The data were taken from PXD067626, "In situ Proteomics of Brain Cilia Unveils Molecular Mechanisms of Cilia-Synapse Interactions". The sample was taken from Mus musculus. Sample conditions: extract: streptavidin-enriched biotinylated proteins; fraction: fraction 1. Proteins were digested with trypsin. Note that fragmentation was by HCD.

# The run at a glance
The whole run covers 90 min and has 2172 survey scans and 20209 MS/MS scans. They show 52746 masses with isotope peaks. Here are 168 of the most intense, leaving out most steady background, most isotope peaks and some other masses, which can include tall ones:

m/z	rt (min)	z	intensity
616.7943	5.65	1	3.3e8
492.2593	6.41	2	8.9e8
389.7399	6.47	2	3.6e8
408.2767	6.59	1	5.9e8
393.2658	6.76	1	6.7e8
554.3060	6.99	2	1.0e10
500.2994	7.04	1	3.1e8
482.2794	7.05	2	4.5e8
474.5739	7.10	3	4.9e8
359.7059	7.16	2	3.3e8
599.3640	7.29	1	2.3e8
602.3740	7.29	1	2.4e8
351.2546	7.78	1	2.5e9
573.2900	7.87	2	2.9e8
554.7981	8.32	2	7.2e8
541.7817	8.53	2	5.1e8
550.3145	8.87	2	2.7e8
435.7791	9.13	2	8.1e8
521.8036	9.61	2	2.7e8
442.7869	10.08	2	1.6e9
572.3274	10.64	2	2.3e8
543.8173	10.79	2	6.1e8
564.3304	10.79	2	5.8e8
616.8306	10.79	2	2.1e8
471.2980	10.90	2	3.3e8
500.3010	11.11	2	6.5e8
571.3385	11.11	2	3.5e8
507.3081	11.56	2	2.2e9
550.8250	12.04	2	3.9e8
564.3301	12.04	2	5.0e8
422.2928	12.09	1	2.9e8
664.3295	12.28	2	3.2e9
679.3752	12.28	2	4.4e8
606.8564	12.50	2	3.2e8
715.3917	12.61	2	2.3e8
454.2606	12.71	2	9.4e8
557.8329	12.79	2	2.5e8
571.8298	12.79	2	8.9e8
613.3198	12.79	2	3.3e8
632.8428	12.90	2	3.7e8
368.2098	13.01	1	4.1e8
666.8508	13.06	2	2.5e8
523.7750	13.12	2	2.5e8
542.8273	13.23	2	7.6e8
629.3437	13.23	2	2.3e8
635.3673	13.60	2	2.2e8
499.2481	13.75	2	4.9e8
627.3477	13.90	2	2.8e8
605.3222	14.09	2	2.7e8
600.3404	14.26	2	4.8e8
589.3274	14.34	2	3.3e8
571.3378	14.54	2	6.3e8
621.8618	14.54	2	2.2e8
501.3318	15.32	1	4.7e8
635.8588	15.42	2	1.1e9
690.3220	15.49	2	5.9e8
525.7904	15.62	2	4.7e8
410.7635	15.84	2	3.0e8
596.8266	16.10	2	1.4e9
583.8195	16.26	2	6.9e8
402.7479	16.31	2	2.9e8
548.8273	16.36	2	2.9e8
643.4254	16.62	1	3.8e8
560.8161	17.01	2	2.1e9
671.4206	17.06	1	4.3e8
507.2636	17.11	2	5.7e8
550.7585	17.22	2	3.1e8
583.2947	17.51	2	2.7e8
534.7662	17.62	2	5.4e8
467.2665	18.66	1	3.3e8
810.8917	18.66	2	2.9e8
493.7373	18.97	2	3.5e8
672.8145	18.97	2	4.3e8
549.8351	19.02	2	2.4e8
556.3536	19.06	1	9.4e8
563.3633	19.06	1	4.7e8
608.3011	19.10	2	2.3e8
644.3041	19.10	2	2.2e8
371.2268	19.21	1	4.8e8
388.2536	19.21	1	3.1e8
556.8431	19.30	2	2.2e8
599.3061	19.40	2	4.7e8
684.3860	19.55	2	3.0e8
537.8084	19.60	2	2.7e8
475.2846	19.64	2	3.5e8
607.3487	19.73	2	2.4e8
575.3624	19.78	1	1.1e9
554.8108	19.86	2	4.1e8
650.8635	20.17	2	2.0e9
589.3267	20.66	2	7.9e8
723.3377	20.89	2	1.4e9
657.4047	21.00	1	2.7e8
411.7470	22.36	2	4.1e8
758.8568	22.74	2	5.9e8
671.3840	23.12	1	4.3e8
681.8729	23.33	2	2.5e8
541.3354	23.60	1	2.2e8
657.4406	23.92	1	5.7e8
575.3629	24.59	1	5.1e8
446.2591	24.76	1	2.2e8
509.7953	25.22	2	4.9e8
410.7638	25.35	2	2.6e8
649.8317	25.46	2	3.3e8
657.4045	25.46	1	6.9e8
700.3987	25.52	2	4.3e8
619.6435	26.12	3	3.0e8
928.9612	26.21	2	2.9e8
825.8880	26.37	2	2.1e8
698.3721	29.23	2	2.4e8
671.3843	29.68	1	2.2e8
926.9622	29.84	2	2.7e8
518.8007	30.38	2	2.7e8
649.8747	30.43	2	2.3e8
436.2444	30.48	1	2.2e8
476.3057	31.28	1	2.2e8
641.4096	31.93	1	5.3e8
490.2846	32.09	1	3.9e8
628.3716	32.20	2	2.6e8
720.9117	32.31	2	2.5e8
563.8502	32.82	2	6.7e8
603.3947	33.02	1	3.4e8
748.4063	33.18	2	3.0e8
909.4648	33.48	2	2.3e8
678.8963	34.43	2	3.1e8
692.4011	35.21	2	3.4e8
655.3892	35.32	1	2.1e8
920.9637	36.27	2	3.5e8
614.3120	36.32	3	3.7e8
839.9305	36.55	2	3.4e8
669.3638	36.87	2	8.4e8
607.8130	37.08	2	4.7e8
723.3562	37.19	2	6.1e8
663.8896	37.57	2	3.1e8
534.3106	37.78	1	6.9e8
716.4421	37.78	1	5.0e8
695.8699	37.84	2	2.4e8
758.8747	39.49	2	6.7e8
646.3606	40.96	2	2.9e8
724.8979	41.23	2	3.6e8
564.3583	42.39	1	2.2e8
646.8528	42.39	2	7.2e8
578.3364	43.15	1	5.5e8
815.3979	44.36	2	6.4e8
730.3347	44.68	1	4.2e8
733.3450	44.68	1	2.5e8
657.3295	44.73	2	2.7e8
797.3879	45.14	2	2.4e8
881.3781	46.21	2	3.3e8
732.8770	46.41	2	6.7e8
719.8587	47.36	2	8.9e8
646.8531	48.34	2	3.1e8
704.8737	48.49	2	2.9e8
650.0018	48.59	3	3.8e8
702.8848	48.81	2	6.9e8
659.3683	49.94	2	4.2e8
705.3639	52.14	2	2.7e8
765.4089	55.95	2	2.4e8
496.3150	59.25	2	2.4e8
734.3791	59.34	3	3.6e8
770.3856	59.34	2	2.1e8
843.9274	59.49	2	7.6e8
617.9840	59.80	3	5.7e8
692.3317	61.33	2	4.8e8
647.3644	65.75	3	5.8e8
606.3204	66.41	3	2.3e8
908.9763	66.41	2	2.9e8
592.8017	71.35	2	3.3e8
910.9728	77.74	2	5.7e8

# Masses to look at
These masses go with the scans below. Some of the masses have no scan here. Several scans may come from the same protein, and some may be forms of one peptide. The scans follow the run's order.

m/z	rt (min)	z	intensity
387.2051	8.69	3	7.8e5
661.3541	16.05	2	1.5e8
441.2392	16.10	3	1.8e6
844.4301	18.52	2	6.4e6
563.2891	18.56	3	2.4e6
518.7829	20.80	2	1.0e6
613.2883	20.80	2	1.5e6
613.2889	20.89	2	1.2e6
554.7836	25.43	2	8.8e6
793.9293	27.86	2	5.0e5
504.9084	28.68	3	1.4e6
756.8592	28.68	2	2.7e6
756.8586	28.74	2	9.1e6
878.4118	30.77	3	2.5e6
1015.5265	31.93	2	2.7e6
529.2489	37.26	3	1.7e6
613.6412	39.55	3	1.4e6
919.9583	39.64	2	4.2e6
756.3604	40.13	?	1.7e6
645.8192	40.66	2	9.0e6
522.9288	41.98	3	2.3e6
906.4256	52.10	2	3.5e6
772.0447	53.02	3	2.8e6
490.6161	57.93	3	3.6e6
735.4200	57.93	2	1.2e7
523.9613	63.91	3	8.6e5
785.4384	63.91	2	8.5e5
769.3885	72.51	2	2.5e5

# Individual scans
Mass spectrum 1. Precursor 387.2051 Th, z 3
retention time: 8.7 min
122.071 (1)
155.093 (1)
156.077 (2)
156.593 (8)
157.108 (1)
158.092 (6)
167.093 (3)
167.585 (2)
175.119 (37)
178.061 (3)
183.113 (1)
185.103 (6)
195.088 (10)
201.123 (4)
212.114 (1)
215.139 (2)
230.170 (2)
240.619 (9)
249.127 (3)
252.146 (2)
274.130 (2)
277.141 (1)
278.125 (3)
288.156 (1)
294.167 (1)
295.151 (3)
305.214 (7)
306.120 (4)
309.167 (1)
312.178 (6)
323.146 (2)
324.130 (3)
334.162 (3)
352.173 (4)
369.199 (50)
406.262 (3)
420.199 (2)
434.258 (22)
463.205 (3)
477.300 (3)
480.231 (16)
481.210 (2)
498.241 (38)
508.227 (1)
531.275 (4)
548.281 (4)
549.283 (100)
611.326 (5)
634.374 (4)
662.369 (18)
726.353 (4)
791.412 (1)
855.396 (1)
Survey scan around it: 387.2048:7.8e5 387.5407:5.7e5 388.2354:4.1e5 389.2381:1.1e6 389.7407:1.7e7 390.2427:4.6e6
First choice: (tmtpro)-EDLEGHR
Reliability: secure, 99%
Source protein: Sodium-driven chloride bicarbonate exchanger (Slc4a10, Q5DTL9)
Assignments: 175.119 y1; 312.178 y2; 156.593 y2++; 369.199 y3; 185.103 y3++; 498.241 y4; 611.326 y5; 726.353 y6; 434.258 b1; 549.283 b2; 662.369 b3; 791.412 b4; 157.108 y1-H2O; 158.092 y1-NH3; 294.167 y2-H2O; 295.151 y2-NH3; 352.173 y3-NH3; 480.231 y4-H2O; 481.210 y4-NH3; 240.619 y4-H2O++; 531.275 b2-H2O; 406.262 a1; 634.374 a3; 167.093 GH-CO internal; 195.088 GH internal; 306.120 EGH-H2O internal; 324.130 EGH internal; 305.214 intact tag

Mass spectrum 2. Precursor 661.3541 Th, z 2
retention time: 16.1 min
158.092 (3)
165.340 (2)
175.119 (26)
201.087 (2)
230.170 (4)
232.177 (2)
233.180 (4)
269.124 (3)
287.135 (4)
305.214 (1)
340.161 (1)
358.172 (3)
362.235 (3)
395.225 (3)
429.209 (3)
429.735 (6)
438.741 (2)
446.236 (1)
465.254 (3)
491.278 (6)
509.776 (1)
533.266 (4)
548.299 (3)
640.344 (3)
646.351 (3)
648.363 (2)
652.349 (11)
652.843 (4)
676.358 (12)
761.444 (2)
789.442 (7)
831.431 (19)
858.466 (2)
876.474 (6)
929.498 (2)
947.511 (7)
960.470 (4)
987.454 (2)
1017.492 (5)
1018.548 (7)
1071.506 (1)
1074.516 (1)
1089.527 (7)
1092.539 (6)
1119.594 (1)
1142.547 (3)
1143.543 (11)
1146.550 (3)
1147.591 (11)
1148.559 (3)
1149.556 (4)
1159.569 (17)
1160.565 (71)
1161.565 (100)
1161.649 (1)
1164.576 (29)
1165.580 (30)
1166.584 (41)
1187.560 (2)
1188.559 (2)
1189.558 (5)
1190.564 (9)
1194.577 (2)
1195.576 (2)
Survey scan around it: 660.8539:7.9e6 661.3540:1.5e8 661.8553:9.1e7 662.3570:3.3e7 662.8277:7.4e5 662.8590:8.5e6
First choice: (tmtpro)-GEGQLSAAER
Reliability: secure, 99%
Source protein: Elongation factor 2 (Eef2, P58252)
Assignments: 175.119 y1; 446.236 y4; 533.266 y5; 646.351 y6; 831.431 y8; 960.470 y9; 362.235 b1; 491.278 b2; 548.299 b3; 676.358 b4; 789.442 b5; 876.474 b6; 947.511 b7; 1018.548 b8; 1147.591 b9; 158.092 y1-NH3; 287.135 y2-NH3; 358.172 y3-NH3; 429.209 y4-NH3; 858.466 b6-H2O; 929.498 b7-H2O; 648.363 a4; 761.444 a5; 1119.594 a9; 652.349 precursor-H2O++; 652.843 precursor-NH3++; 305.214 intact tag

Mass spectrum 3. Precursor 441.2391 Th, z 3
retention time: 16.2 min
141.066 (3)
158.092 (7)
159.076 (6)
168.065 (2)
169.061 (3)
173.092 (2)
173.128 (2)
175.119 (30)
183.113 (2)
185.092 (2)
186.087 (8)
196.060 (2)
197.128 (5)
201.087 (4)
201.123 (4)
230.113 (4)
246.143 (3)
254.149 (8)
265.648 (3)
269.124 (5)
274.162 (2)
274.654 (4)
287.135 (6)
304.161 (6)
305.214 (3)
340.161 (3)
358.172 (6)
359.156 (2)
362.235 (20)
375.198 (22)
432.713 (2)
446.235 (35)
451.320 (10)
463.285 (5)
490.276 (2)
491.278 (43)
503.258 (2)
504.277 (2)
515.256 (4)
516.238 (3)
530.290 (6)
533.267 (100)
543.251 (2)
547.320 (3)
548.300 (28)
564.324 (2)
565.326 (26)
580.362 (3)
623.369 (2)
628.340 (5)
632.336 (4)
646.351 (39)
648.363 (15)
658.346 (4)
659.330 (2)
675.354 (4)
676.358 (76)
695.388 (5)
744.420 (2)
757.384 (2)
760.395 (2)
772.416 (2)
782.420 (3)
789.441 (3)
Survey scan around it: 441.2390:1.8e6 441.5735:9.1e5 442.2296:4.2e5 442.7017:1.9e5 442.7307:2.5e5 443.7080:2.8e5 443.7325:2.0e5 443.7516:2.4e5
The same neutral mass as scan 2, in a different charge state and at about the same time. Recurring here: that scan's b2, b3, b4, b5, y1, y4, y5 and y6.
First choice: (tmtpro)-GEGQLSAAER
Reliability: secure, 99%
Source protein: Elongation factor 2 (Eef2, P58252)
Assignments: 175.119 y1; 304.161 y2; 375.198 y3; 446.235 y4; 533.267 y5; 646.351 y6; 362.235 b1; 491.278 b2; 548.300 b3; 676.358 b4; 789.441 b5; 158.092 y1-NH3; 287.135 y2-NH3; 358.172 y3-NH3; 515.256 y5-H2O; 516.238 y5-NH3; 628.340 y6-H2O; 757.384 y7-NH3; 530.290 b3-H2O; 658.346 b4-H2O; 659.330 b4-NH3; 772.416 b5-NH3; 463.285 a2; 648.363 a4; 141.066 SA-H2O internal; 159.076 SA internal; 173.092 AE-CO internal; 173.128 LS-CO internal; 183.113 LS-H2O internal; 186.087 GQ internal; 201.087 AE internal; 201.123 LS internal; 230.113 SAA internal; 359.156 SAAE internal; 305.214 intact tag

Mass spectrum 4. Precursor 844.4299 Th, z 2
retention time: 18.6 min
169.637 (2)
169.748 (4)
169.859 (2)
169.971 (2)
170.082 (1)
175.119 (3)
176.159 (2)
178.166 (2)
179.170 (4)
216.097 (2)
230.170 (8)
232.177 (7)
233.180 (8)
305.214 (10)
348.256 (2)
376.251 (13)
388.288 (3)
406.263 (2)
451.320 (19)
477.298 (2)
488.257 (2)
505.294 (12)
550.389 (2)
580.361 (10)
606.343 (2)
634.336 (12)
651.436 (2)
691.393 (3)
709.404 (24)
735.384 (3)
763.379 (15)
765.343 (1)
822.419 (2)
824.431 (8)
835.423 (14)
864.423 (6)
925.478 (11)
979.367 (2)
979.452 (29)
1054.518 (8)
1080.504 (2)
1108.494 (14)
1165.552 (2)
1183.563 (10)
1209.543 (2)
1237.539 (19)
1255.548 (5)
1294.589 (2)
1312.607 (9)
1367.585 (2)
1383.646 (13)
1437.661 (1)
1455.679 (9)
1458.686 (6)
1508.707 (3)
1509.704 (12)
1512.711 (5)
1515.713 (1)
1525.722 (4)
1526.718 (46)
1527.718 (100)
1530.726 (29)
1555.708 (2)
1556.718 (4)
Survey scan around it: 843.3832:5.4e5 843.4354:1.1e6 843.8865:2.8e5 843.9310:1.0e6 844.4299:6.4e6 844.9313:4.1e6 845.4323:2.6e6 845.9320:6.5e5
First choice: (tmtpro)-AEEETDEEK(tmtpro)
Reliability: secure, 99%
Source protein: Ubiquitin carboxyl-terminal hydrolase 25 (Usp25, P57080)
Assignments: 451.320 y1; 580.361 y2; 709.404 y3; 824.431 y4; 925.478 y5; 1054.518 y6; 1183.563 y7; 1312.607 y8; 376.251 b1; 505.294 b2; 634.336 b3; 763.379 b4; 864.423 b5; 979.452 b6; 1108.494 b7; 1237.539 b8; 691.393 y3-H2O; 1165.552 y7-H2O; 1294.589 y8-H2O; 348.256 a1; 477.298 a2; 606.343 a3; 735.384 a4; 1080.504 a7; 1209.543 a8; 835.423 precursor-H2O++; 305.214 intact tag

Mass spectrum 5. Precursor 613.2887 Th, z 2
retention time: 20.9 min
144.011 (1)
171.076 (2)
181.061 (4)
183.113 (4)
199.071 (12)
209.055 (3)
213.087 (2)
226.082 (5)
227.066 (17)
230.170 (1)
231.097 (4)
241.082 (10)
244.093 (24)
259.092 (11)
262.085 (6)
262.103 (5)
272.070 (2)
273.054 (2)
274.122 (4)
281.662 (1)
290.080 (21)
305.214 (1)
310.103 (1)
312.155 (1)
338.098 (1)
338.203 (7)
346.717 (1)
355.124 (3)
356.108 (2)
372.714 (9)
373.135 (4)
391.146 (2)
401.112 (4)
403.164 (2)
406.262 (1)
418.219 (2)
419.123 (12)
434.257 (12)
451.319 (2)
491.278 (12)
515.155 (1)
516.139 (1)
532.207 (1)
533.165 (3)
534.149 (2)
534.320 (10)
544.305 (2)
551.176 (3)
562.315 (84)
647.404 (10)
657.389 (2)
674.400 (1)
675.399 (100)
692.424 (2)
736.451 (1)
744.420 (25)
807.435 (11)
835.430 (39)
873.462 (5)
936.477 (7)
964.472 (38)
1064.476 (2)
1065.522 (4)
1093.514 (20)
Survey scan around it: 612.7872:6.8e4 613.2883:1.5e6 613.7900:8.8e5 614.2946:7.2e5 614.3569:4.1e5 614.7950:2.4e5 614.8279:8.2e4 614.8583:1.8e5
First choice: (tmtpro)-EGALC(cam)EEN
Reliability: secure, 99%
Source protein: Elongation factor 2 (Eef2, P58252)
Assignments: 262.103 y2; 391.146 y3; 551.176 y4; 434.257 b1; 491.278 b2; 562.315 b3; 675.399 b4; 835.430 b5; 964.472 b6; 1093.514 b7; 244.093 y2-H2O; 373.135 y3-H2O; 533.165 y4-H2O; 534.149 y4-NH3; 544.305 b3-H2O; 657.389 b4-H2O; 406.262 a1; 534.320 a3; 647.404 a4; 807.435 a5; 936.477 a6; 1065.522 a7; 231.097 EE-CO internal; 241.082 EE-H2O internal; 259.092 EE internal; 262.085 C(cam)E-CO internal; 272.070 C(cam)E-H2O internal; 274.122 LC(cam) internal; 290.080 C(cam)E internal; 401.112 C(cam)EE-H2O internal; 403.164 LC(cam)E internal; 419.123 C(cam)EE internal; 532.207 LC(cam)EE internal; 305.214 intact tag

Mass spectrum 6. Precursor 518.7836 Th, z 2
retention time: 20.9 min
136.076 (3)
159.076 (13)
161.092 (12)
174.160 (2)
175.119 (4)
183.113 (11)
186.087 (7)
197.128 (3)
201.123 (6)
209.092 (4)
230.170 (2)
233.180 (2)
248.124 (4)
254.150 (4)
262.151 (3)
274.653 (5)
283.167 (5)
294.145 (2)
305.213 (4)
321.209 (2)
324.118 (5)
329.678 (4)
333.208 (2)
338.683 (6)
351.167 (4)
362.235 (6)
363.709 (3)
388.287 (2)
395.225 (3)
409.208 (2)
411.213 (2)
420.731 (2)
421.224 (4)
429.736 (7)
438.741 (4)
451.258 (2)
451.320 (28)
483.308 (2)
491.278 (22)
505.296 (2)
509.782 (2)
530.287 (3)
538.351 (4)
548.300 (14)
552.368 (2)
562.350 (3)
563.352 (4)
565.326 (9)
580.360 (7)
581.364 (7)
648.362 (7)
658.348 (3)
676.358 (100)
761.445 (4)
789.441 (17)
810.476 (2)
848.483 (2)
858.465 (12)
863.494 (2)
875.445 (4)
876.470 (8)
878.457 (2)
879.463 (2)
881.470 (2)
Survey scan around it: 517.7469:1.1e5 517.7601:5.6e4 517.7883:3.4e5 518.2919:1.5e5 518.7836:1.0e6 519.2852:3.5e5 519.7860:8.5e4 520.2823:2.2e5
Relative to scan 2, this peptide measures about 285.14 Da lighter. Recurring here: scan 2's b1, b2, b3, b4, b5 and b6. Moved by the same mass: scan 2's y4 to 161.092 (y2 here), y5 to 248.124 (y3 here).
First choice: (tmtpro)-GEGQLSAA
Reliability: secure, 99%
Source protein: Elongation factor 2 (Eef2, P58252)
Assignments: 161.092 y2; 248.124 y3; 362.235 b1; 491.278 b2; 548.300 b3; 676.358 b4; 789.441 b5; 876.470 b6; 530.287 b3-H2O; 658.348 b4-H2O; 858.465 b6-H2O; 648.362 a4; 761.445 a5; 848.483 a6; 509.782 precursor-H2O++; 159.076 SA internal; 183.113 LS-H2O internal; 186.087 GQ internal; 201.123 LS internal; 305.213 intact tag

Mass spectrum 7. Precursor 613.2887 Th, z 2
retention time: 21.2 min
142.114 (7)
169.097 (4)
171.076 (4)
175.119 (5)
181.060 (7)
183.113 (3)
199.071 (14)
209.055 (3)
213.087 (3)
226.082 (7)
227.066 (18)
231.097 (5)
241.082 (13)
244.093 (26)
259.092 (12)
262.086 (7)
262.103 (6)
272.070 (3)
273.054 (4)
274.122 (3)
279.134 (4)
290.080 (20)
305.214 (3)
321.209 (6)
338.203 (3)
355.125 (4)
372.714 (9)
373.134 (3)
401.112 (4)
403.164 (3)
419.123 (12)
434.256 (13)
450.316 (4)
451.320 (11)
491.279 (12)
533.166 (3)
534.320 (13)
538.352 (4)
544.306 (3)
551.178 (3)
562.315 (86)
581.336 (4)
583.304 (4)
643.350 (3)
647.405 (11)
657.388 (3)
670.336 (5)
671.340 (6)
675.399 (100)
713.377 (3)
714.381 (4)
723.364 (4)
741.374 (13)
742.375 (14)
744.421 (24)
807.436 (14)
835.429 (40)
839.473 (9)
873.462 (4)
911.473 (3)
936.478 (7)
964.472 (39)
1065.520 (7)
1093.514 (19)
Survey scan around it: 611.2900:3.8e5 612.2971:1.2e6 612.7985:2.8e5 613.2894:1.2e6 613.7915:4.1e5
Same precursor as scan 5 and at about the same time. Recurring here: scan 5's b2, b3, b4, b5, b6, b7, y2 and y4.
First choice: (tmtpro)-EGALC(cam)EEN
Reliability: secure, 99%
Source protein: Elongation factor 2 (Eef2, P58252)
Assignments: 262.103 y2; 551.178 y4; 434.256 b1; 491.279 b2; 562.315 b3; 675.399 b4; 835.429 b5; 964.472 b6; 1093.514 b7; 244.093 y2-H2O; 373.134 y3-H2O; 533.166 y4-H2O; 544.306 b3-H2O; 657.388 b4-H2O; 534.320 a3; 647.405 a4; 807.436 a5; 936.478 a6; 1065.520 a7; 231.097 EE-CO internal; 241.082 EE-H2O internal; 259.092 EE internal; 262.086 C(cam)E-CO internal; 272.070 C(cam)E-H2O internal; 274.122 LC(cam) internal; 290.080 C(cam)E internal; 401.112 C(cam)EE-H2O internal; 403.164 LC(cam)E internal; 419.123 C(cam)EE internal; 305.214 intact tag

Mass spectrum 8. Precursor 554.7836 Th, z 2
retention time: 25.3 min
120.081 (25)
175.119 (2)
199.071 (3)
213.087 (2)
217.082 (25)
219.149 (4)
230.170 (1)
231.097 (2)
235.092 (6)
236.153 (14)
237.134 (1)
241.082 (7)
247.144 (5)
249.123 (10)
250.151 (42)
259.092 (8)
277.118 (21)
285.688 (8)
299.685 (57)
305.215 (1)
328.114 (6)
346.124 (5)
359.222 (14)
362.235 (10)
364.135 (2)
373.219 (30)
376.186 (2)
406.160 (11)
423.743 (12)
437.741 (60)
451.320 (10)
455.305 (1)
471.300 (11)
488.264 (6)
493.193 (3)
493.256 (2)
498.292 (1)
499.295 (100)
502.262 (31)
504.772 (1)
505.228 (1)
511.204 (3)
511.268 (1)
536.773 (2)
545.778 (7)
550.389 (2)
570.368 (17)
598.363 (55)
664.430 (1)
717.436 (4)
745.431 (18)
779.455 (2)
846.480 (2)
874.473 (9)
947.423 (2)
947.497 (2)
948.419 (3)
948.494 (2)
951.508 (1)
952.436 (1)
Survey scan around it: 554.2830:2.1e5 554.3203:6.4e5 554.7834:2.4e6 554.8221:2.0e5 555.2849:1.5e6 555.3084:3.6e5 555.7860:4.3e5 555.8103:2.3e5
First choice: (tmtpro)-GHVFEES
Reliability: secure, 99%
Source protein: Elongation factor 2 (Eef2, P58252)
Assignments: 235.092 y2; 364.135 y3; 511.204 y4; 362.235 b1; 499.295 b2; 598.363 b3; 745.431 b4; 373.219 b4++; 874.473 b5; 437.741 b5++; 502.262 b6++; 217.082 y2-H2O; 346.124 y3-H2O; 493.193 y4-H2O; 493.256 b6-H2O++; 471.300 a2; 570.368 a3; 717.436 a4; 846.480 a5; 545.778 precursor-H2O++; 219.149 VF-CO internal; 231.097 EE-CO internal; 237.134 HV internal; 241.082 EE-H2O internal; 247.144 VF internal; 249.123 FE-CO internal; 259.092 EE internal; 277.118 FE internal; 376.186 VFE internal; 406.160 FEE internal; 505.228 VFEE internal; 120.081 imm F; 305.215 intact tag

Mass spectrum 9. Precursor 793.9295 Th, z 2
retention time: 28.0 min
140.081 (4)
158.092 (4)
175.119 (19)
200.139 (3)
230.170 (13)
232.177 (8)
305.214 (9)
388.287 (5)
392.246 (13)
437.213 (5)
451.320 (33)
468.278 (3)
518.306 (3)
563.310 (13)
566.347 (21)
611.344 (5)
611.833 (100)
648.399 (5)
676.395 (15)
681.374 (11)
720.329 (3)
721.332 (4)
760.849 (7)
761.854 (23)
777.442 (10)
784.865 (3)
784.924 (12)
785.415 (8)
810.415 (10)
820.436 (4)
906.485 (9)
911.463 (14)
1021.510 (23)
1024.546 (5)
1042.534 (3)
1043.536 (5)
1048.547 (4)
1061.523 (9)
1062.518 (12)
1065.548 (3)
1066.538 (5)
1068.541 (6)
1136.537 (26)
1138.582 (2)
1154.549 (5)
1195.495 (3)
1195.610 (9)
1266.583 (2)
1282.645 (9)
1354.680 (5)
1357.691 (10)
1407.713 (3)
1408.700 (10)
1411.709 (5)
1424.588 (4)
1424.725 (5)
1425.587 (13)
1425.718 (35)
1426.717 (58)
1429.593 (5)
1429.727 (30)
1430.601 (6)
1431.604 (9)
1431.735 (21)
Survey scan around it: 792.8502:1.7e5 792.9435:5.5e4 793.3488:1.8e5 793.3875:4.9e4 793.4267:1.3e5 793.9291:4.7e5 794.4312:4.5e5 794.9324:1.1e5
First choice: (tmtpro)-SGNLTEDDK(tmtpro)
Reliability: secure, 99%
Source protein: Plastin-3 (Pls3, Q99K51)
Assignments: 451.320 y1; 566.347 y2; 681.374 y3; 810.415 y4; 911.463 y5; 1024.546 y6; 1138.582 y7; 1195.610 y8; 392.246 b1; 563.310 b3; 676.395 b4; 777.442 b5; 906.485 b6; 1021.510 b7; 1136.537 b8; 648.399 a4; 784.924 precursor-H2O++; 785.415 precursor-NH3++; 305.214 intact tag

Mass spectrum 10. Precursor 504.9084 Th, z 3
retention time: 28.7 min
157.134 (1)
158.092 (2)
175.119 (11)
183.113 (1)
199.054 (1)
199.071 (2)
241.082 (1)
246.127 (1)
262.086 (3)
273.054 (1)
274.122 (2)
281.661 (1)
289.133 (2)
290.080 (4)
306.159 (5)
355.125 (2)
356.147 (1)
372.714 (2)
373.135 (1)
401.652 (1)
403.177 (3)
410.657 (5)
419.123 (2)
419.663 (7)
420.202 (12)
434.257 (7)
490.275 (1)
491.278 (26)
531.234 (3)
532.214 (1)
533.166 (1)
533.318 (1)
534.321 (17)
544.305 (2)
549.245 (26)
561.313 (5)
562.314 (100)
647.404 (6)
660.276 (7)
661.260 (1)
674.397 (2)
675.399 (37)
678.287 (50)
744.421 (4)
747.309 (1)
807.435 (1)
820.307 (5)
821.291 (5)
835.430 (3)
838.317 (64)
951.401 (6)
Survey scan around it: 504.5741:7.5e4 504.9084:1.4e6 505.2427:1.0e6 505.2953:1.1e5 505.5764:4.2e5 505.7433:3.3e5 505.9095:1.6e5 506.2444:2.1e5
Relative to scan 5, this peptide measures about 287.14 Da heavier. Recurring here: that scan's b1, b2, b3, b4 and b5. Shifted by that mass: scan 5's y2 to 549.245 (y4 here), y3 to 678.287 (y5 here), y4 to 838.317 (y6 here).
First choice: (tmtpro)-EGALC(cam)EENMR
Reliability: secure, 99%
Source protein: Elongation factor 2 (Eef2, P58252)
Assignments: 175.119 y1; 306.159 y2; 420.202 y3; 549.245 y4; 678.287 y5; 838.317 y6; 419.663 y6++; 951.401 y7; 434.257 b1; 491.278 b2; 562.314 b3; 675.399 b4; 835.430 b5; 158.092 y1-NH3; 289.133 y2-NH3; 403.177 y3-NH3; 531.234 y4-H2O; 532.214 y4-NH3; 660.276 y5-H2O; 661.260 y5-NH3; 820.307 y6-H2O; 821.291 y6-NH3; 410.657 y6-H2O++; 544.305 b3-H2O; 534.321 a3; 647.404 a4; 807.435 a5; 246.127 LC(cam)-CO internal; 262.086 C(cam)E-CO internal; 274.122 LC(cam) internal; 290.080 C(cam)E internal; 355.125 EEN-H2O internal; 373.135 EEN internal; 419.123 C(cam)EE internal; 533.166 C(cam)EEN internal

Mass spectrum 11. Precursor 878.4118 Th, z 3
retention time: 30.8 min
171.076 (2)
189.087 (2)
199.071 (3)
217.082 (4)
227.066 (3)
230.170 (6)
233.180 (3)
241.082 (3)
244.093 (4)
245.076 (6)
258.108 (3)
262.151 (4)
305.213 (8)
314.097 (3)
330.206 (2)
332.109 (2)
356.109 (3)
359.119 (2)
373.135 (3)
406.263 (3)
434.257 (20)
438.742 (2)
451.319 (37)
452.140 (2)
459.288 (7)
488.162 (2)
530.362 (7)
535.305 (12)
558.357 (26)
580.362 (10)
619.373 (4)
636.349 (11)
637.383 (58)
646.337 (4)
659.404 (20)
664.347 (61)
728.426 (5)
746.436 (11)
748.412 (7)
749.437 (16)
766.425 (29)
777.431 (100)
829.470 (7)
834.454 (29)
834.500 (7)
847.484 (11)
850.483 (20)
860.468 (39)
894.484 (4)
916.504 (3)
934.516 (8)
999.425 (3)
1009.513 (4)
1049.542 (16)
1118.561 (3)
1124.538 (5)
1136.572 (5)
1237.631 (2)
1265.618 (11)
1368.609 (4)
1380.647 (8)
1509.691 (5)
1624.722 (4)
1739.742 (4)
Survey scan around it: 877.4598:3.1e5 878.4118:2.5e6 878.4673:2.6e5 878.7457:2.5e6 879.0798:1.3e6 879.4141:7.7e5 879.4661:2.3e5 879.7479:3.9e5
First choice: (tmtpro)-PGVTSTSDSEDEDDQEGEK(tmtpro)
Reliability: secure, 99%
Source protein: PC4 and SFRS1-interacting protein (Psip1, Q99JF8)
Assignments: 451.319 y1; 580.362 y2; 637.383 y3; 766.425 y4; 894.484 y5; 1009.513 y6; 1124.538 y7; 1368.609 y9; 459.288 b2; 558.357 b3; 659.404 b4; 746.436 b5; 847.484 b6; 934.516 b7; 1049.542 b8; 1136.572 b9; 1265.618 b10; 1380.647 b11; 1509.691 b12; 1624.722 b13; 1739.742 b14; 619.373 y3-H2O; 748.412 y4-H2O; 438.742 y5-H2O++; 728.426 b5-H2O; 829.470 b6-H2O; 916.504 b7-H2O; 1118.561 b9-H2O; 530.362 a3; 171.076 TS-H2O internal; 189.087 TS internal; 199.071 SE-H2O internal; 217.082 SE internal; 227.066 ED-H2O internal; 244.093 DQ internal; 245.076 ED internal; 258.108 QE internal; 314.097 DSE-H2O internal; 332.109 DSE internal; 359.119 DDQ internal; 373.135 DQE internal; 488.162 EDDQ internal; 305.213 intact tag

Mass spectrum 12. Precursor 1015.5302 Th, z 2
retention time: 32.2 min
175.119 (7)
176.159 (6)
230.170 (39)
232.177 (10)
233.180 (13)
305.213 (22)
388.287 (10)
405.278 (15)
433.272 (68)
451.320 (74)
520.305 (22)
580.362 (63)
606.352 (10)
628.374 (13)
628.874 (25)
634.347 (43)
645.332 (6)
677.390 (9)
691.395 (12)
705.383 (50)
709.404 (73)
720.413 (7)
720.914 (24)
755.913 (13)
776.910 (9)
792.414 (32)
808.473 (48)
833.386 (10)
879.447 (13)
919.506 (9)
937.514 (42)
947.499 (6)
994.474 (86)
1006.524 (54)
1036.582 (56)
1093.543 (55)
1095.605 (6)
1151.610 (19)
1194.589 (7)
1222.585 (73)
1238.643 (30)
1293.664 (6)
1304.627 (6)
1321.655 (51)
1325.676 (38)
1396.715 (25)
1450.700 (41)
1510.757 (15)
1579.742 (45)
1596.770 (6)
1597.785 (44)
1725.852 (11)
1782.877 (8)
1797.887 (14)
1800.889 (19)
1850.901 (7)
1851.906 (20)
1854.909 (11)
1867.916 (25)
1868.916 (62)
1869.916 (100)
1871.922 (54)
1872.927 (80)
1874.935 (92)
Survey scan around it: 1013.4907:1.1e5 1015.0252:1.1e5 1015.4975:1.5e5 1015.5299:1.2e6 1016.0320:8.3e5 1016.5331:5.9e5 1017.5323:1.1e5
First choice: (tmtpro)-QSNASSDVEVEEK(tmtpro)
Reliability: secure, 99%
Source protein: PC4 and SFRS1-interacting protein (Psip1, Q99JF8)
Assignments: 451.320 y1; 580.362 y2; 709.404 y3; 808.473 y4; 937.514 y5; 1036.582 y6; 1151.610 y7; 1238.643 y8; 1325.676 y9; 1396.715 y10; 1510.757 y11; 1597.785 y12; 433.272 b1; 520.305 b2; 634.347 b3; 705.383 b4; 792.414 b5; 879.447 b6; 994.474 b7; 1093.543 b8; 1222.585 b9; 1321.655 b10; 1450.700 b11; 1579.742 b12; 691.395 y3-H2O; 919.506 y5-H2O; 1304.627 b10-NH3; 405.278 a1; 606.352 a3; 677.390 a4; 1194.589 a9; 1293.664 a10; 1006.524 precursor-H2O++; 305.213 intact tag

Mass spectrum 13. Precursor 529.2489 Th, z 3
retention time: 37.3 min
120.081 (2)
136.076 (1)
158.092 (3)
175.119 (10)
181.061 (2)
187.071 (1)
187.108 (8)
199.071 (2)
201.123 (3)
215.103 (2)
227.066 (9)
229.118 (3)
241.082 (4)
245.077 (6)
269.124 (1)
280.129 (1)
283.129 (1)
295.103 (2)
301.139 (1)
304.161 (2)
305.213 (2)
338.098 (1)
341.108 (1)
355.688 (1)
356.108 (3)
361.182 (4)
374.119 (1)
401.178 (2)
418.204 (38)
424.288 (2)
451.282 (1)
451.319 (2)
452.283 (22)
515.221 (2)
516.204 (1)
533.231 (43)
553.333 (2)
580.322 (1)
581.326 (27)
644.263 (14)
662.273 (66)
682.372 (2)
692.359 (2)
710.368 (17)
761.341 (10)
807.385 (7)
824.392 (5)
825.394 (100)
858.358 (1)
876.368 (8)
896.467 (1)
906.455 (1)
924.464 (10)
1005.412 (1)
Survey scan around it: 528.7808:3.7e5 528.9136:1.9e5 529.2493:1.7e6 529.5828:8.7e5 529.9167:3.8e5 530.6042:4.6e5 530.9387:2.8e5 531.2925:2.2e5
First choice: (tmtpro)-FEEDVEDGGER
Reliability: secure, 99%
Source protein: Sodium-driven chloride bicarbonate exchanger (Slc4a10, Q5DTL9) (or a close relative)
Assignments: 175.119 y1; 304.161 y2; 361.182 y3; 418.204 y4; 533.231 y5; 662.273 y6; 761.341 y7; 876.368 y8; 1005.412 y9; 452.283 b1; 581.326 b2; 710.368 b3; 825.394 b4; 924.464 b5; 158.092 y1-NH3; 401.178 y4-NH3; 515.221 y5-H2O; 516.204 y5-NH3; 644.263 y6-H2O; 858.358 y8-H2O; 692.359 b3-H2O; 807.385 b4-H2O; 906.455 b5-H2O; 424.288 a1; 553.333 a2; 682.372 a3; 896.467 a5; 187.071 GE internal; 187.108 DV-CO internal; 201.123 VE-CO internal; 215.103 DV internal; 227.066 ED-H2O internal; 229.118 VE internal; 245.077 ED internal; 356.108 EED-H2O internal; 374.119 EED internal; 120.081 imm F; 305.213 intact tag

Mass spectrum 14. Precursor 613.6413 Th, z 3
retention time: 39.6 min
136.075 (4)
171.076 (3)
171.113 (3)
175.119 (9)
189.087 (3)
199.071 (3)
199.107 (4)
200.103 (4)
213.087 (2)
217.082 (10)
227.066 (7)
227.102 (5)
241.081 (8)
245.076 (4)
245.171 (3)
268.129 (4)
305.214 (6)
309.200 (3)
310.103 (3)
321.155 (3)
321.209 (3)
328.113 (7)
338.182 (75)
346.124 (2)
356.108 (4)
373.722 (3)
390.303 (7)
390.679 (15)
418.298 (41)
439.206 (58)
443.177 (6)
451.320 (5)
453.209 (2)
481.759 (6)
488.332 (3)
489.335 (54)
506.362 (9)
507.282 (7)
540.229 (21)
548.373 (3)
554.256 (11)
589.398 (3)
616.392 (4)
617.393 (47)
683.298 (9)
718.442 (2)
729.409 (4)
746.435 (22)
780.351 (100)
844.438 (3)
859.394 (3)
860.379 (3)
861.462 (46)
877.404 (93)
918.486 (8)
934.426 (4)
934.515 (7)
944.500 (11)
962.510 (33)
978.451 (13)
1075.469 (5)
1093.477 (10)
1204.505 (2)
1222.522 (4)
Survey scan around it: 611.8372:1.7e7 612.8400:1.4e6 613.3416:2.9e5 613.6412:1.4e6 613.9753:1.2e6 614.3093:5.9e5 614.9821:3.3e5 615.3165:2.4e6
First choice: (tmtpro)-LAQEDTPPETDYR
Reliability: secure, 99%
Source protein: Ubiquitin carboxyl-terminal hydrolase 25 (Usp25, P57080)
Assignments: 175.119 y1; 338.182 y2; 453.209 y3; 554.256 y4; 683.298 y5; 780.351 y6; 390.679 y6++; 877.404 y7; 439.206 y7++; 978.451 y8; 1093.477 y9; 1222.522 y10; 418.298 b1; 489.335 b2; 617.393 b3; 746.435 b4; 861.462 b5; 962.510 b6; 321.155 y2-NH3; 859.394 y7-H2O; 860.379 y7-NH3; 1075.469 y9-H2O; 1204.505 y10-H2O; 729.409 b4-NH3; 844.438 b5-NH3; 944.500 b6-H2O; 390.303 a1; 589.398 a3; 718.442 a4; 934.515 a6; 171.113 TP-CO internal; 189.087 DT-CO internal; 199.071 DT-H2O internal; 199.107 TP internal; 200.103 AQ internal; 217.082 DT internal; 227.066 ED-H2O internal; 227.102 PE internal; 245.076 ED internal; 328.113 EDT-H2O internal; 346.124 EDT internal; 443.177 EDTP internal; 540.229 PPETD internal; 136.075 imm Y; 305.214 intact tag

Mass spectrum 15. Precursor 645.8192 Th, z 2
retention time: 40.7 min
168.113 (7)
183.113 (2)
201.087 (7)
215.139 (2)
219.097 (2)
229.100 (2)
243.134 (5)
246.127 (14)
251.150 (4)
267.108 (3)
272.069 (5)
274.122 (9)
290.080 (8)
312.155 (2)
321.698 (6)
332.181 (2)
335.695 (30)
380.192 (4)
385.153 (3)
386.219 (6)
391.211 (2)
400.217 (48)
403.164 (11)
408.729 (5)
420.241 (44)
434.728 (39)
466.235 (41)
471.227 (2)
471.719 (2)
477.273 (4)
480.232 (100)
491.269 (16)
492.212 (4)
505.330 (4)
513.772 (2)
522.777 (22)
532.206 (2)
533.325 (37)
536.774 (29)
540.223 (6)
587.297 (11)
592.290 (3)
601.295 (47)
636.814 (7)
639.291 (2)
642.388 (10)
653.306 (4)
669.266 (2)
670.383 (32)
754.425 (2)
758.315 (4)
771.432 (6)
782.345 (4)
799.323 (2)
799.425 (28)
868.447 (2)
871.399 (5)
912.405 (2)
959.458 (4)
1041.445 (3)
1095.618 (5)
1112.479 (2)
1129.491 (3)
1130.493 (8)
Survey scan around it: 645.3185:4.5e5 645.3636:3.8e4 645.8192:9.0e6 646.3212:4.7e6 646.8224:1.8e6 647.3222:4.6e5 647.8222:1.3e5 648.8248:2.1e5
First choice: (tmtpro)-DLHEC(cam)LEA
Reliability: secure, 99%
Source protein: Ubiquitin carboxyl-terminal hydrolase 25 (Usp25, P57080)
Assignments: 219.097 y2; 332.181 y3; 492.212 y4; 758.315 y6; 871.399 y7; 420.241 b1; 533.325 b2; 670.383 b3; 799.425 b4; 400.217 b4++; 959.458 b5; 480.232 b5++; 536.774 b6++; 601.295 b7++; 201.087 y2-H2O; 391.211 b4-H2O++; 471.227 b5-H2O++; 592.290 b7-H2O++; 505.330 a2; 642.388 a3; 771.432 a4; 636.814 precursor-H2O++; 215.139 LE-CO internal; 243.134 LE internal; 246.127 C(cam)L-CO internal; 251.150 LH internal; 267.108 HE internal; 272.069 EC(cam)-H2O internal; 274.122 C(cam)L internal; 290.080 EC(cam) internal; 380.192 LHE internal; 385.153 EC(cam)L-H2O internal; 403.164 EC(cam)L internal; 532.206 EC(cam)LE internal; 540.223 LHEC(cam) internal

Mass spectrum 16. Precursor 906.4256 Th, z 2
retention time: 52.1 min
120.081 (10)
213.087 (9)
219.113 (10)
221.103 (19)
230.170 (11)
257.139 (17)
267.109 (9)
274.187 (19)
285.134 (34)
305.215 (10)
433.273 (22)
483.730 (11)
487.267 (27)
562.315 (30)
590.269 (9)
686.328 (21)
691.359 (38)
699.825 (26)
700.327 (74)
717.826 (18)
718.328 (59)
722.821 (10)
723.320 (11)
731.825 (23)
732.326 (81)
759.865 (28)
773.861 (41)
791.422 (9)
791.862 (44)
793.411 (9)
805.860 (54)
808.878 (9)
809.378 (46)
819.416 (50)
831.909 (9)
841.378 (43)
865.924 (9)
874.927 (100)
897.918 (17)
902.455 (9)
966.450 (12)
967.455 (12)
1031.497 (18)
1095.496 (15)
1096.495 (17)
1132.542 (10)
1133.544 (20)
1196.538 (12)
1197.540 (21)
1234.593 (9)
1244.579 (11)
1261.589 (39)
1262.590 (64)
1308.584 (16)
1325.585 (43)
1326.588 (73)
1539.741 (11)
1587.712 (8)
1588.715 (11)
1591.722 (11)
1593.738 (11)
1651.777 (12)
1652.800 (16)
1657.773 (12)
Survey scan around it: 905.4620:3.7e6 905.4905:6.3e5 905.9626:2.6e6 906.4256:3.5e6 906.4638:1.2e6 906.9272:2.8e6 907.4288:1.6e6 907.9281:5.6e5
First choice: (tmtpro)-QEEQM(ox)ETEHFAL
Reliability: secure, 99%
Source protein: a variant or close relative of PC4 and SFRS1-interacting protein (Psip1, Q99JF8)
Assignments: 487.267 y4; 433.273 b1; 562.315 b2; 691.359 b3; 819.416 b4; 966.450 b5; 1095.496 b6; 1196.538 b7; 1325.585 b8; 731.825 b9++; 902.455 b5-CH4SO; 1031.497 b6-CH4SO; 1132.542 b7-CH4SO; 1261.589 b8-CH4SO; 722.821 b9-H2O++; 791.422 a4; 897.918 precursor-NH3++; 120.081 imm F; 305.215 intact tag; 723.320 b9-H2O++ iso1; 967.455 b5 iso1; 1096.495 b6 iso1

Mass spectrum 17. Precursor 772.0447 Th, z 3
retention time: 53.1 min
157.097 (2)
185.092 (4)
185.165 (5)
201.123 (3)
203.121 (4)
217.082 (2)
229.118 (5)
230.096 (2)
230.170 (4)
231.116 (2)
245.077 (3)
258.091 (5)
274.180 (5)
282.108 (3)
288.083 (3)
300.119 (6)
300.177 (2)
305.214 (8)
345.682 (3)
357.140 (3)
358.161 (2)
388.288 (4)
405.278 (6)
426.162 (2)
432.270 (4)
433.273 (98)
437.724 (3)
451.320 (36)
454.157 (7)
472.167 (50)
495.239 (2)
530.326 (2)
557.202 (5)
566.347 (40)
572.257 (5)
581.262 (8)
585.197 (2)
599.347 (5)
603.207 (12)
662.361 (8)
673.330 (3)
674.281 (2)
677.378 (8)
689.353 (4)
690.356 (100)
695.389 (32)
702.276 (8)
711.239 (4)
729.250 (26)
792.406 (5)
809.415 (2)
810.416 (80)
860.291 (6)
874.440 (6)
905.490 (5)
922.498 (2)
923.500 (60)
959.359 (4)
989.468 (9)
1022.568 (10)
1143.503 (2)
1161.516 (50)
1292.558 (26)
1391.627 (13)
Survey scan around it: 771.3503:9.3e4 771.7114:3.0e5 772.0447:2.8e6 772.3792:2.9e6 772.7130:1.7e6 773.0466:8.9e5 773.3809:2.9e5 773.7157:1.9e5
First choice: (tmtpro)-QPC(cam)PSDGDMVIDEDK(tmtpro)
Reliability: secure, 99%
Source protein: PC4 and SFRS1-interacting protein (Psip1, Q99JF8)
Assignments: 451.320 y1; 566.347 y2; 695.389 y3; 810.416 y4; 923.500 y5; 1022.568 y6; 433.273 b1; 530.326 b2; 690.356 b3; 874.440 b5; 989.468 b6; 1161.516 b8; 1292.558 b9; 1391.627 b10; 677.378 y3-H2O; 792.406 y4-H2O; 905.490 y5-H2O; 673.330 b3-NH3; 1143.503 b8-H2O; 405.278 a1; 662.361 a3; 157.097 PS-CO internal; 185.092 PS internal; 201.123 ID-CO internal; 203.121 MV-CO internal; 217.082 DE-CO internal; 229.118 ID internal; 230.096 PC(cam)-CO internal; 231.116 MV internal; 245.077 DE internal; 258.091 PC(cam) internal; 282.108 PSD-H2O internal; 288.083 DGD internal; 300.119 PSD internal; 357.140 PSDG internal; 358.161 IDE internal; 472.167 PSDGD internal; 557.202 PC(cam)PSD internal; 603.207 PSDGDM internal; 305.214 intact tag

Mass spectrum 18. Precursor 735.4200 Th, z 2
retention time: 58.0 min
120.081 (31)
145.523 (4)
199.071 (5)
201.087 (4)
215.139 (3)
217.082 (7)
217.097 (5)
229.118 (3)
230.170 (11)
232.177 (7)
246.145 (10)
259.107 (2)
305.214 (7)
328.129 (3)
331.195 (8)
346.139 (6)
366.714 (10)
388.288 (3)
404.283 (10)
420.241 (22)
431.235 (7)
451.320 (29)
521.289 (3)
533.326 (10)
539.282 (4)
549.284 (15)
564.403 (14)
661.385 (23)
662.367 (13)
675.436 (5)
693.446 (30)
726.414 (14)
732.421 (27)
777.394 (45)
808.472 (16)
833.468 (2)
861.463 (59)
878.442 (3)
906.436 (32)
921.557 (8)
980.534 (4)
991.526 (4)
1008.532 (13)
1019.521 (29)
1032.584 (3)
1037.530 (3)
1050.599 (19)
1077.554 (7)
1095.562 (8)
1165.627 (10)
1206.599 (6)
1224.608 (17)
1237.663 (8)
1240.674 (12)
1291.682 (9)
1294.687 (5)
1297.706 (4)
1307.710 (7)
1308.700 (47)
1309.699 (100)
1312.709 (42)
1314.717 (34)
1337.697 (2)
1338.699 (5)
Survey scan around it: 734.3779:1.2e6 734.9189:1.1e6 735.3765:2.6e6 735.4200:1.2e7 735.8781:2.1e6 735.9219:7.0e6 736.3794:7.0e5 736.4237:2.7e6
First choice: (tmtpro)-DELDELK(tmtpro)
Reliability: secure, 99%
Source protein: Plastin-3 (Pls3, Q99K51) (or a close relative)
Assignments: 451.320 y1; 564.403 y2; 693.446 y3; 808.472 y4; 921.557 y5; 1050.599 y6; 420.241 b1; 549.284 b2; 662.367 b3; 777.394 b4; 906.436 b5; 1019.521 b6; 675.436 y3-H2O; 1032.584 y6-H2O; 521.289 a2; 878.442 a5; 991.526 a6; 726.414 precursor-H2O++; 305.214 intact tag

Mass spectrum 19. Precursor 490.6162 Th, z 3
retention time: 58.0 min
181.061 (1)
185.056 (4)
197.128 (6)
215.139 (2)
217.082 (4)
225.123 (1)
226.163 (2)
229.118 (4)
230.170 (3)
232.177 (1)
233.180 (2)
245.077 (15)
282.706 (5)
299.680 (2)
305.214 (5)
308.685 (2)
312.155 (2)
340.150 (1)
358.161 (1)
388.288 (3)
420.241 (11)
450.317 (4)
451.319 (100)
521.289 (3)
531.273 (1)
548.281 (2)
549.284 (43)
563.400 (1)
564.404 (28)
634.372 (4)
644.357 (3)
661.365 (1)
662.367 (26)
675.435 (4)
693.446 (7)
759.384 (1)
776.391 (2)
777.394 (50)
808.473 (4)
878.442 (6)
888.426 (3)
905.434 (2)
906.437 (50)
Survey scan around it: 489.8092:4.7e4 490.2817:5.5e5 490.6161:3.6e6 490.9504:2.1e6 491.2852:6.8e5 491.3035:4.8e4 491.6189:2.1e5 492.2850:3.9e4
The same neutral mass as scan 18, at another charge and at about the same time. The peaks in common include that scan's b2, b3, b4, b5, y1, y2, y3 and y4.
First choice: (tmtpro)-DELDELK(tmtpro)
Reliability: secure, 99%
Source protein: Plastin-3 (Pls3, Q99K51) (or a close relative)
Assignments: 451.319 y1; 226.163 y1++; 564.404 y2; 282.706 y2++; 693.446 y3; 808.473 y4; 420.241 b1; 549.284 b2; 662.367 b3; 777.394 b4; 906.437 b5; 675.435 y3-H2O; 531.273 b2-H2O; 644.357 b3-H2O; 759.384 b4-H2O; 888.426 b5-H2O; 521.289 a2; 634.372 a3; 878.442 a5; 217.082 DE-CO internal; 229.118 LD internal; 245.077 DE internal; 340.150 ELD-H2O internal; 358.161 ELD internal; 305.214 intact tag

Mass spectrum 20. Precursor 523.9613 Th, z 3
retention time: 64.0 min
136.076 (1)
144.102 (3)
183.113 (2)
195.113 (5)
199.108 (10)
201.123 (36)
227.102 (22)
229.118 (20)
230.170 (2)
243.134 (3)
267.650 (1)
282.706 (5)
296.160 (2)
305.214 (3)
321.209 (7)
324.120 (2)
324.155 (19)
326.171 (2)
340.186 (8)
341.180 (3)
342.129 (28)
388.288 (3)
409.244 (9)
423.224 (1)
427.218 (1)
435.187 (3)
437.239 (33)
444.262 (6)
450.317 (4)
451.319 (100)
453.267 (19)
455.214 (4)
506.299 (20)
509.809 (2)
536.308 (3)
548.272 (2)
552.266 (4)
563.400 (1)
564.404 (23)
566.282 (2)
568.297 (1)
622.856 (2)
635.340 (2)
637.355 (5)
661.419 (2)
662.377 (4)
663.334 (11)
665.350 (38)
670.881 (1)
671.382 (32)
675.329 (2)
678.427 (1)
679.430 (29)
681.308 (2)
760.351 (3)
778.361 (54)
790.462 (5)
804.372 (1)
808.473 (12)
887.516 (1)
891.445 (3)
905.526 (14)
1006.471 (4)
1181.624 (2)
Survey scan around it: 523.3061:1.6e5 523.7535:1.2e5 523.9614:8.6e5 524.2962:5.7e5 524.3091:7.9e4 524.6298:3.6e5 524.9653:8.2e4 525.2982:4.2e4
First choice: VEPPELPEDLK(tmtpro)
Reliability: secure, 99%
Source protein: Protein THEM6 (Them6, Q80ZW2)
Assignments: 451.319 y1; 564.404 y2; 282.706 y2++; 679.430 y3; 808.473 y4; 905.526 y5; 453.267 y5++; 509.809 y6++; 622.856 y8++; 671.382 y9++; 229.118 b2; 326.171 b3; 423.224 b4; 552.266 b5; 665.350 b6; 891.445 b8; 1006.471 b9; 661.419 y3-H2O; 790.462 y4-H2O; 887.516 y5-H2O; 444.262 y5-H2O++; 662.377 y9-H2O++; 201.123 a2; 637.355 a6; 195.113 PP internal; 199.108 EP-CO internal; 227.102 EP internal; 243.134 EL internal; 324.120 PED-H2O internal; 324.155 EPP internal; 340.186 PEL internal; 342.129 PED internal; 437.239 PPEL internal; 455.214 LPED internal; 566.282 PELPE internal; 663.334 PPELPE internal; 681.308 PELPED internal; 305.214 intact tag

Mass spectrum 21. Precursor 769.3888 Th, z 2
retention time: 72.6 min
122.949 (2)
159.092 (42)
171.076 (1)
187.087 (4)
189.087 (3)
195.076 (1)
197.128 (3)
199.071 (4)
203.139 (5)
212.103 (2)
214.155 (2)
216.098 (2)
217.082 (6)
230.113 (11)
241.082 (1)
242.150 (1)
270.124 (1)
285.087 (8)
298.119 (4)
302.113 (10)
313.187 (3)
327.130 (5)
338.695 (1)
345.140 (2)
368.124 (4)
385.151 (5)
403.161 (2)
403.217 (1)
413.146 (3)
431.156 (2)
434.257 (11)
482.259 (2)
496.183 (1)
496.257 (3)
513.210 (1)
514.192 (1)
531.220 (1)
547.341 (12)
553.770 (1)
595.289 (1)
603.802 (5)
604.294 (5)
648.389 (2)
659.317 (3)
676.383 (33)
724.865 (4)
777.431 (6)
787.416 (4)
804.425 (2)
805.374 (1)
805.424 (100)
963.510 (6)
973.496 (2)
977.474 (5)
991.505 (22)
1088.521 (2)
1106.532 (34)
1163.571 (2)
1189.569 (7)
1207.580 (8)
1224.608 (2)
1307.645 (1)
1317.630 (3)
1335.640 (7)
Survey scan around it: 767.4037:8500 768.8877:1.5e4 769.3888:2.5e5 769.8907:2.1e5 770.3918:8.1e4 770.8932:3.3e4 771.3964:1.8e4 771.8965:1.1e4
First choice: (tmtpro)-ELEEWDTQLA
Reliability: secure, 99%
Source protein: Ubiquitin carboxyl-terminal hydrolase 25 (Usp25, P57080)
Assignments: 203.139 y2; 434.257 b1; 547.341 b2; 676.383 b3; 805.424 b4; 991.505 b5; 1106.532 b6; 1207.580 b7; 1335.640 b8; 313.187 y3-H2O; 787.416 b4-H2O; 973.496 b5-H2O; 1088.521 b6-H2O; 1189.569 b7-H2O; 1317.630 b8-H2O; 648.389 a3; 777.431 a4; 963.510 a5; 1307.645 a8; 189.087 DT-CO internal; 199.071 DT-H2O internal; 212.103 TQ-H2O internal; 214.155 QL-CO internal; 217.082 DT internal; 230.113 TQ internal; 242.150 QL internal; 302.113 WD internal; 327.130 DTQ-H2O internal; 345.140 DTQ internal; 385.151 WDT-H2O internal; 403.161 WDT internal; 413.146 EWD-H2O internal; 431.156 EWD internal; 531.220 WDTQ internal; 159.092 imm W

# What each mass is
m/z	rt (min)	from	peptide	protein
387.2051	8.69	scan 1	(tmtpro)-EDLEGHR	Slc4a10
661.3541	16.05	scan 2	(tmtpro)-GEGQLSAAER	Eef2
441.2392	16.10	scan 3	(tmtpro)-GEGQLSAAER	Eef2
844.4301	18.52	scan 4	(tmtpro)-AEEETDEEK(tmtpro)	Usp25
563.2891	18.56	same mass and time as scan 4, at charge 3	(tmtpro)-AEEETDEEK(tmtpro)	Usp25
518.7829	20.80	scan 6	(tmtpro)-GEGQLSAA	Eef2
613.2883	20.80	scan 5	(tmtpro)-EGALC(cam)EEN	Eef2
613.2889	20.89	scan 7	(tmtpro)-EGALC(cam)EEN	Eef2
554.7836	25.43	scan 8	(tmtpro)-GHVFEES	Eef2
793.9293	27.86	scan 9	(tmtpro)-SGNLTEDDK(tmtpro)	Pls3
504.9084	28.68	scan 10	(tmtpro)-EGALC(cam)EENMR	Eef2
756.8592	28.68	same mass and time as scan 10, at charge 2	(tmtpro)-EGALC(cam)EENMR	Eef2
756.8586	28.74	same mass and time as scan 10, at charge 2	(tmtpro)-EGALC(cam)EENMR	Eef2
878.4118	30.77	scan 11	(tmtpro)-PGVTSTSDSEDEDDQEGEK(tmtpro)	Psip1
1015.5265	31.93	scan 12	(tmtpro)-QSNASSDVEVEEK(tmtpro)	Psip1
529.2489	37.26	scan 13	(tmtpro)-FEEDVEDGGER	Slc4a10 (or a close relative)
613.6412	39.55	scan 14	(tmtpro)-LAQEDTPPETDYR	Usp25
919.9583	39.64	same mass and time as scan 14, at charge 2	(tmtpro)-LAQEDTPPETDYR	Usp25
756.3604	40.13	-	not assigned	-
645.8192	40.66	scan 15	(tmtpro)-DLHEC(cam)LEA	Usp25
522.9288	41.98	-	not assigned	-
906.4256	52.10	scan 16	(tmtpro)-QEEQM(ox)ETEHFAL	a variant or close relative of Psip1
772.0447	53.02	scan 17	(tmtpro)-QPC(cam)PSDGDMVIDEDK(tmtpro)	Psip1
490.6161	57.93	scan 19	(tmtpro)-DELDELK(tmtpro)	Pls3 (or a close relative)
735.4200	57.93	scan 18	(tmtpro)-DELDELK(tmtpro)	Pls3 (or a close relative)
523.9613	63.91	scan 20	VEPPELPEDLK(tmtpro)	Them6
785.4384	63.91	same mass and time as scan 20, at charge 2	VEPPELPEDLK(tmtpro)	Them6
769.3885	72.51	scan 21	(tmtpro)-ELEEWDTQLA	Usp25

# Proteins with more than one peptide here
- Scans 1 and 13: 2 peptides of Sodium-driven chloride bicarbonate exchanger (Slc4a10, Q5DTL9). These scans cover residues 40-46 and 143-153 of its 1118 residues. 1 of the peptides could also come from a close relative.
- Scans 2, 3, 5, 6, 7, 8 and 10: 5 peptides of Elongation factor 2 (Eef2, P58252). These scans cover residues 240-249, 689-698 and 768-774 of its 858 residues.
- Scans 4, 14, 15 and 21: 4 peptides of Ubiquitin carboxyl-terminal hydrolase 25 (Usp25, P57080). These scans cover residues 282-290, 332-339, 700-709 and 791-803 of its 1055 residues.
- Scans 9, 18 and 19: 2 peptides of Plastin-3 (Pls3, Q99K51). These scans cover residues 12-18 and 574-582 of its 630 residues. 1 of the peptides could also come from a close relative.
- Scans 11, 12, 16 and 17: 4 peptides of PC4 and SFRS1-interacting protein (Psip1, Q99JF8) or of its close relatives.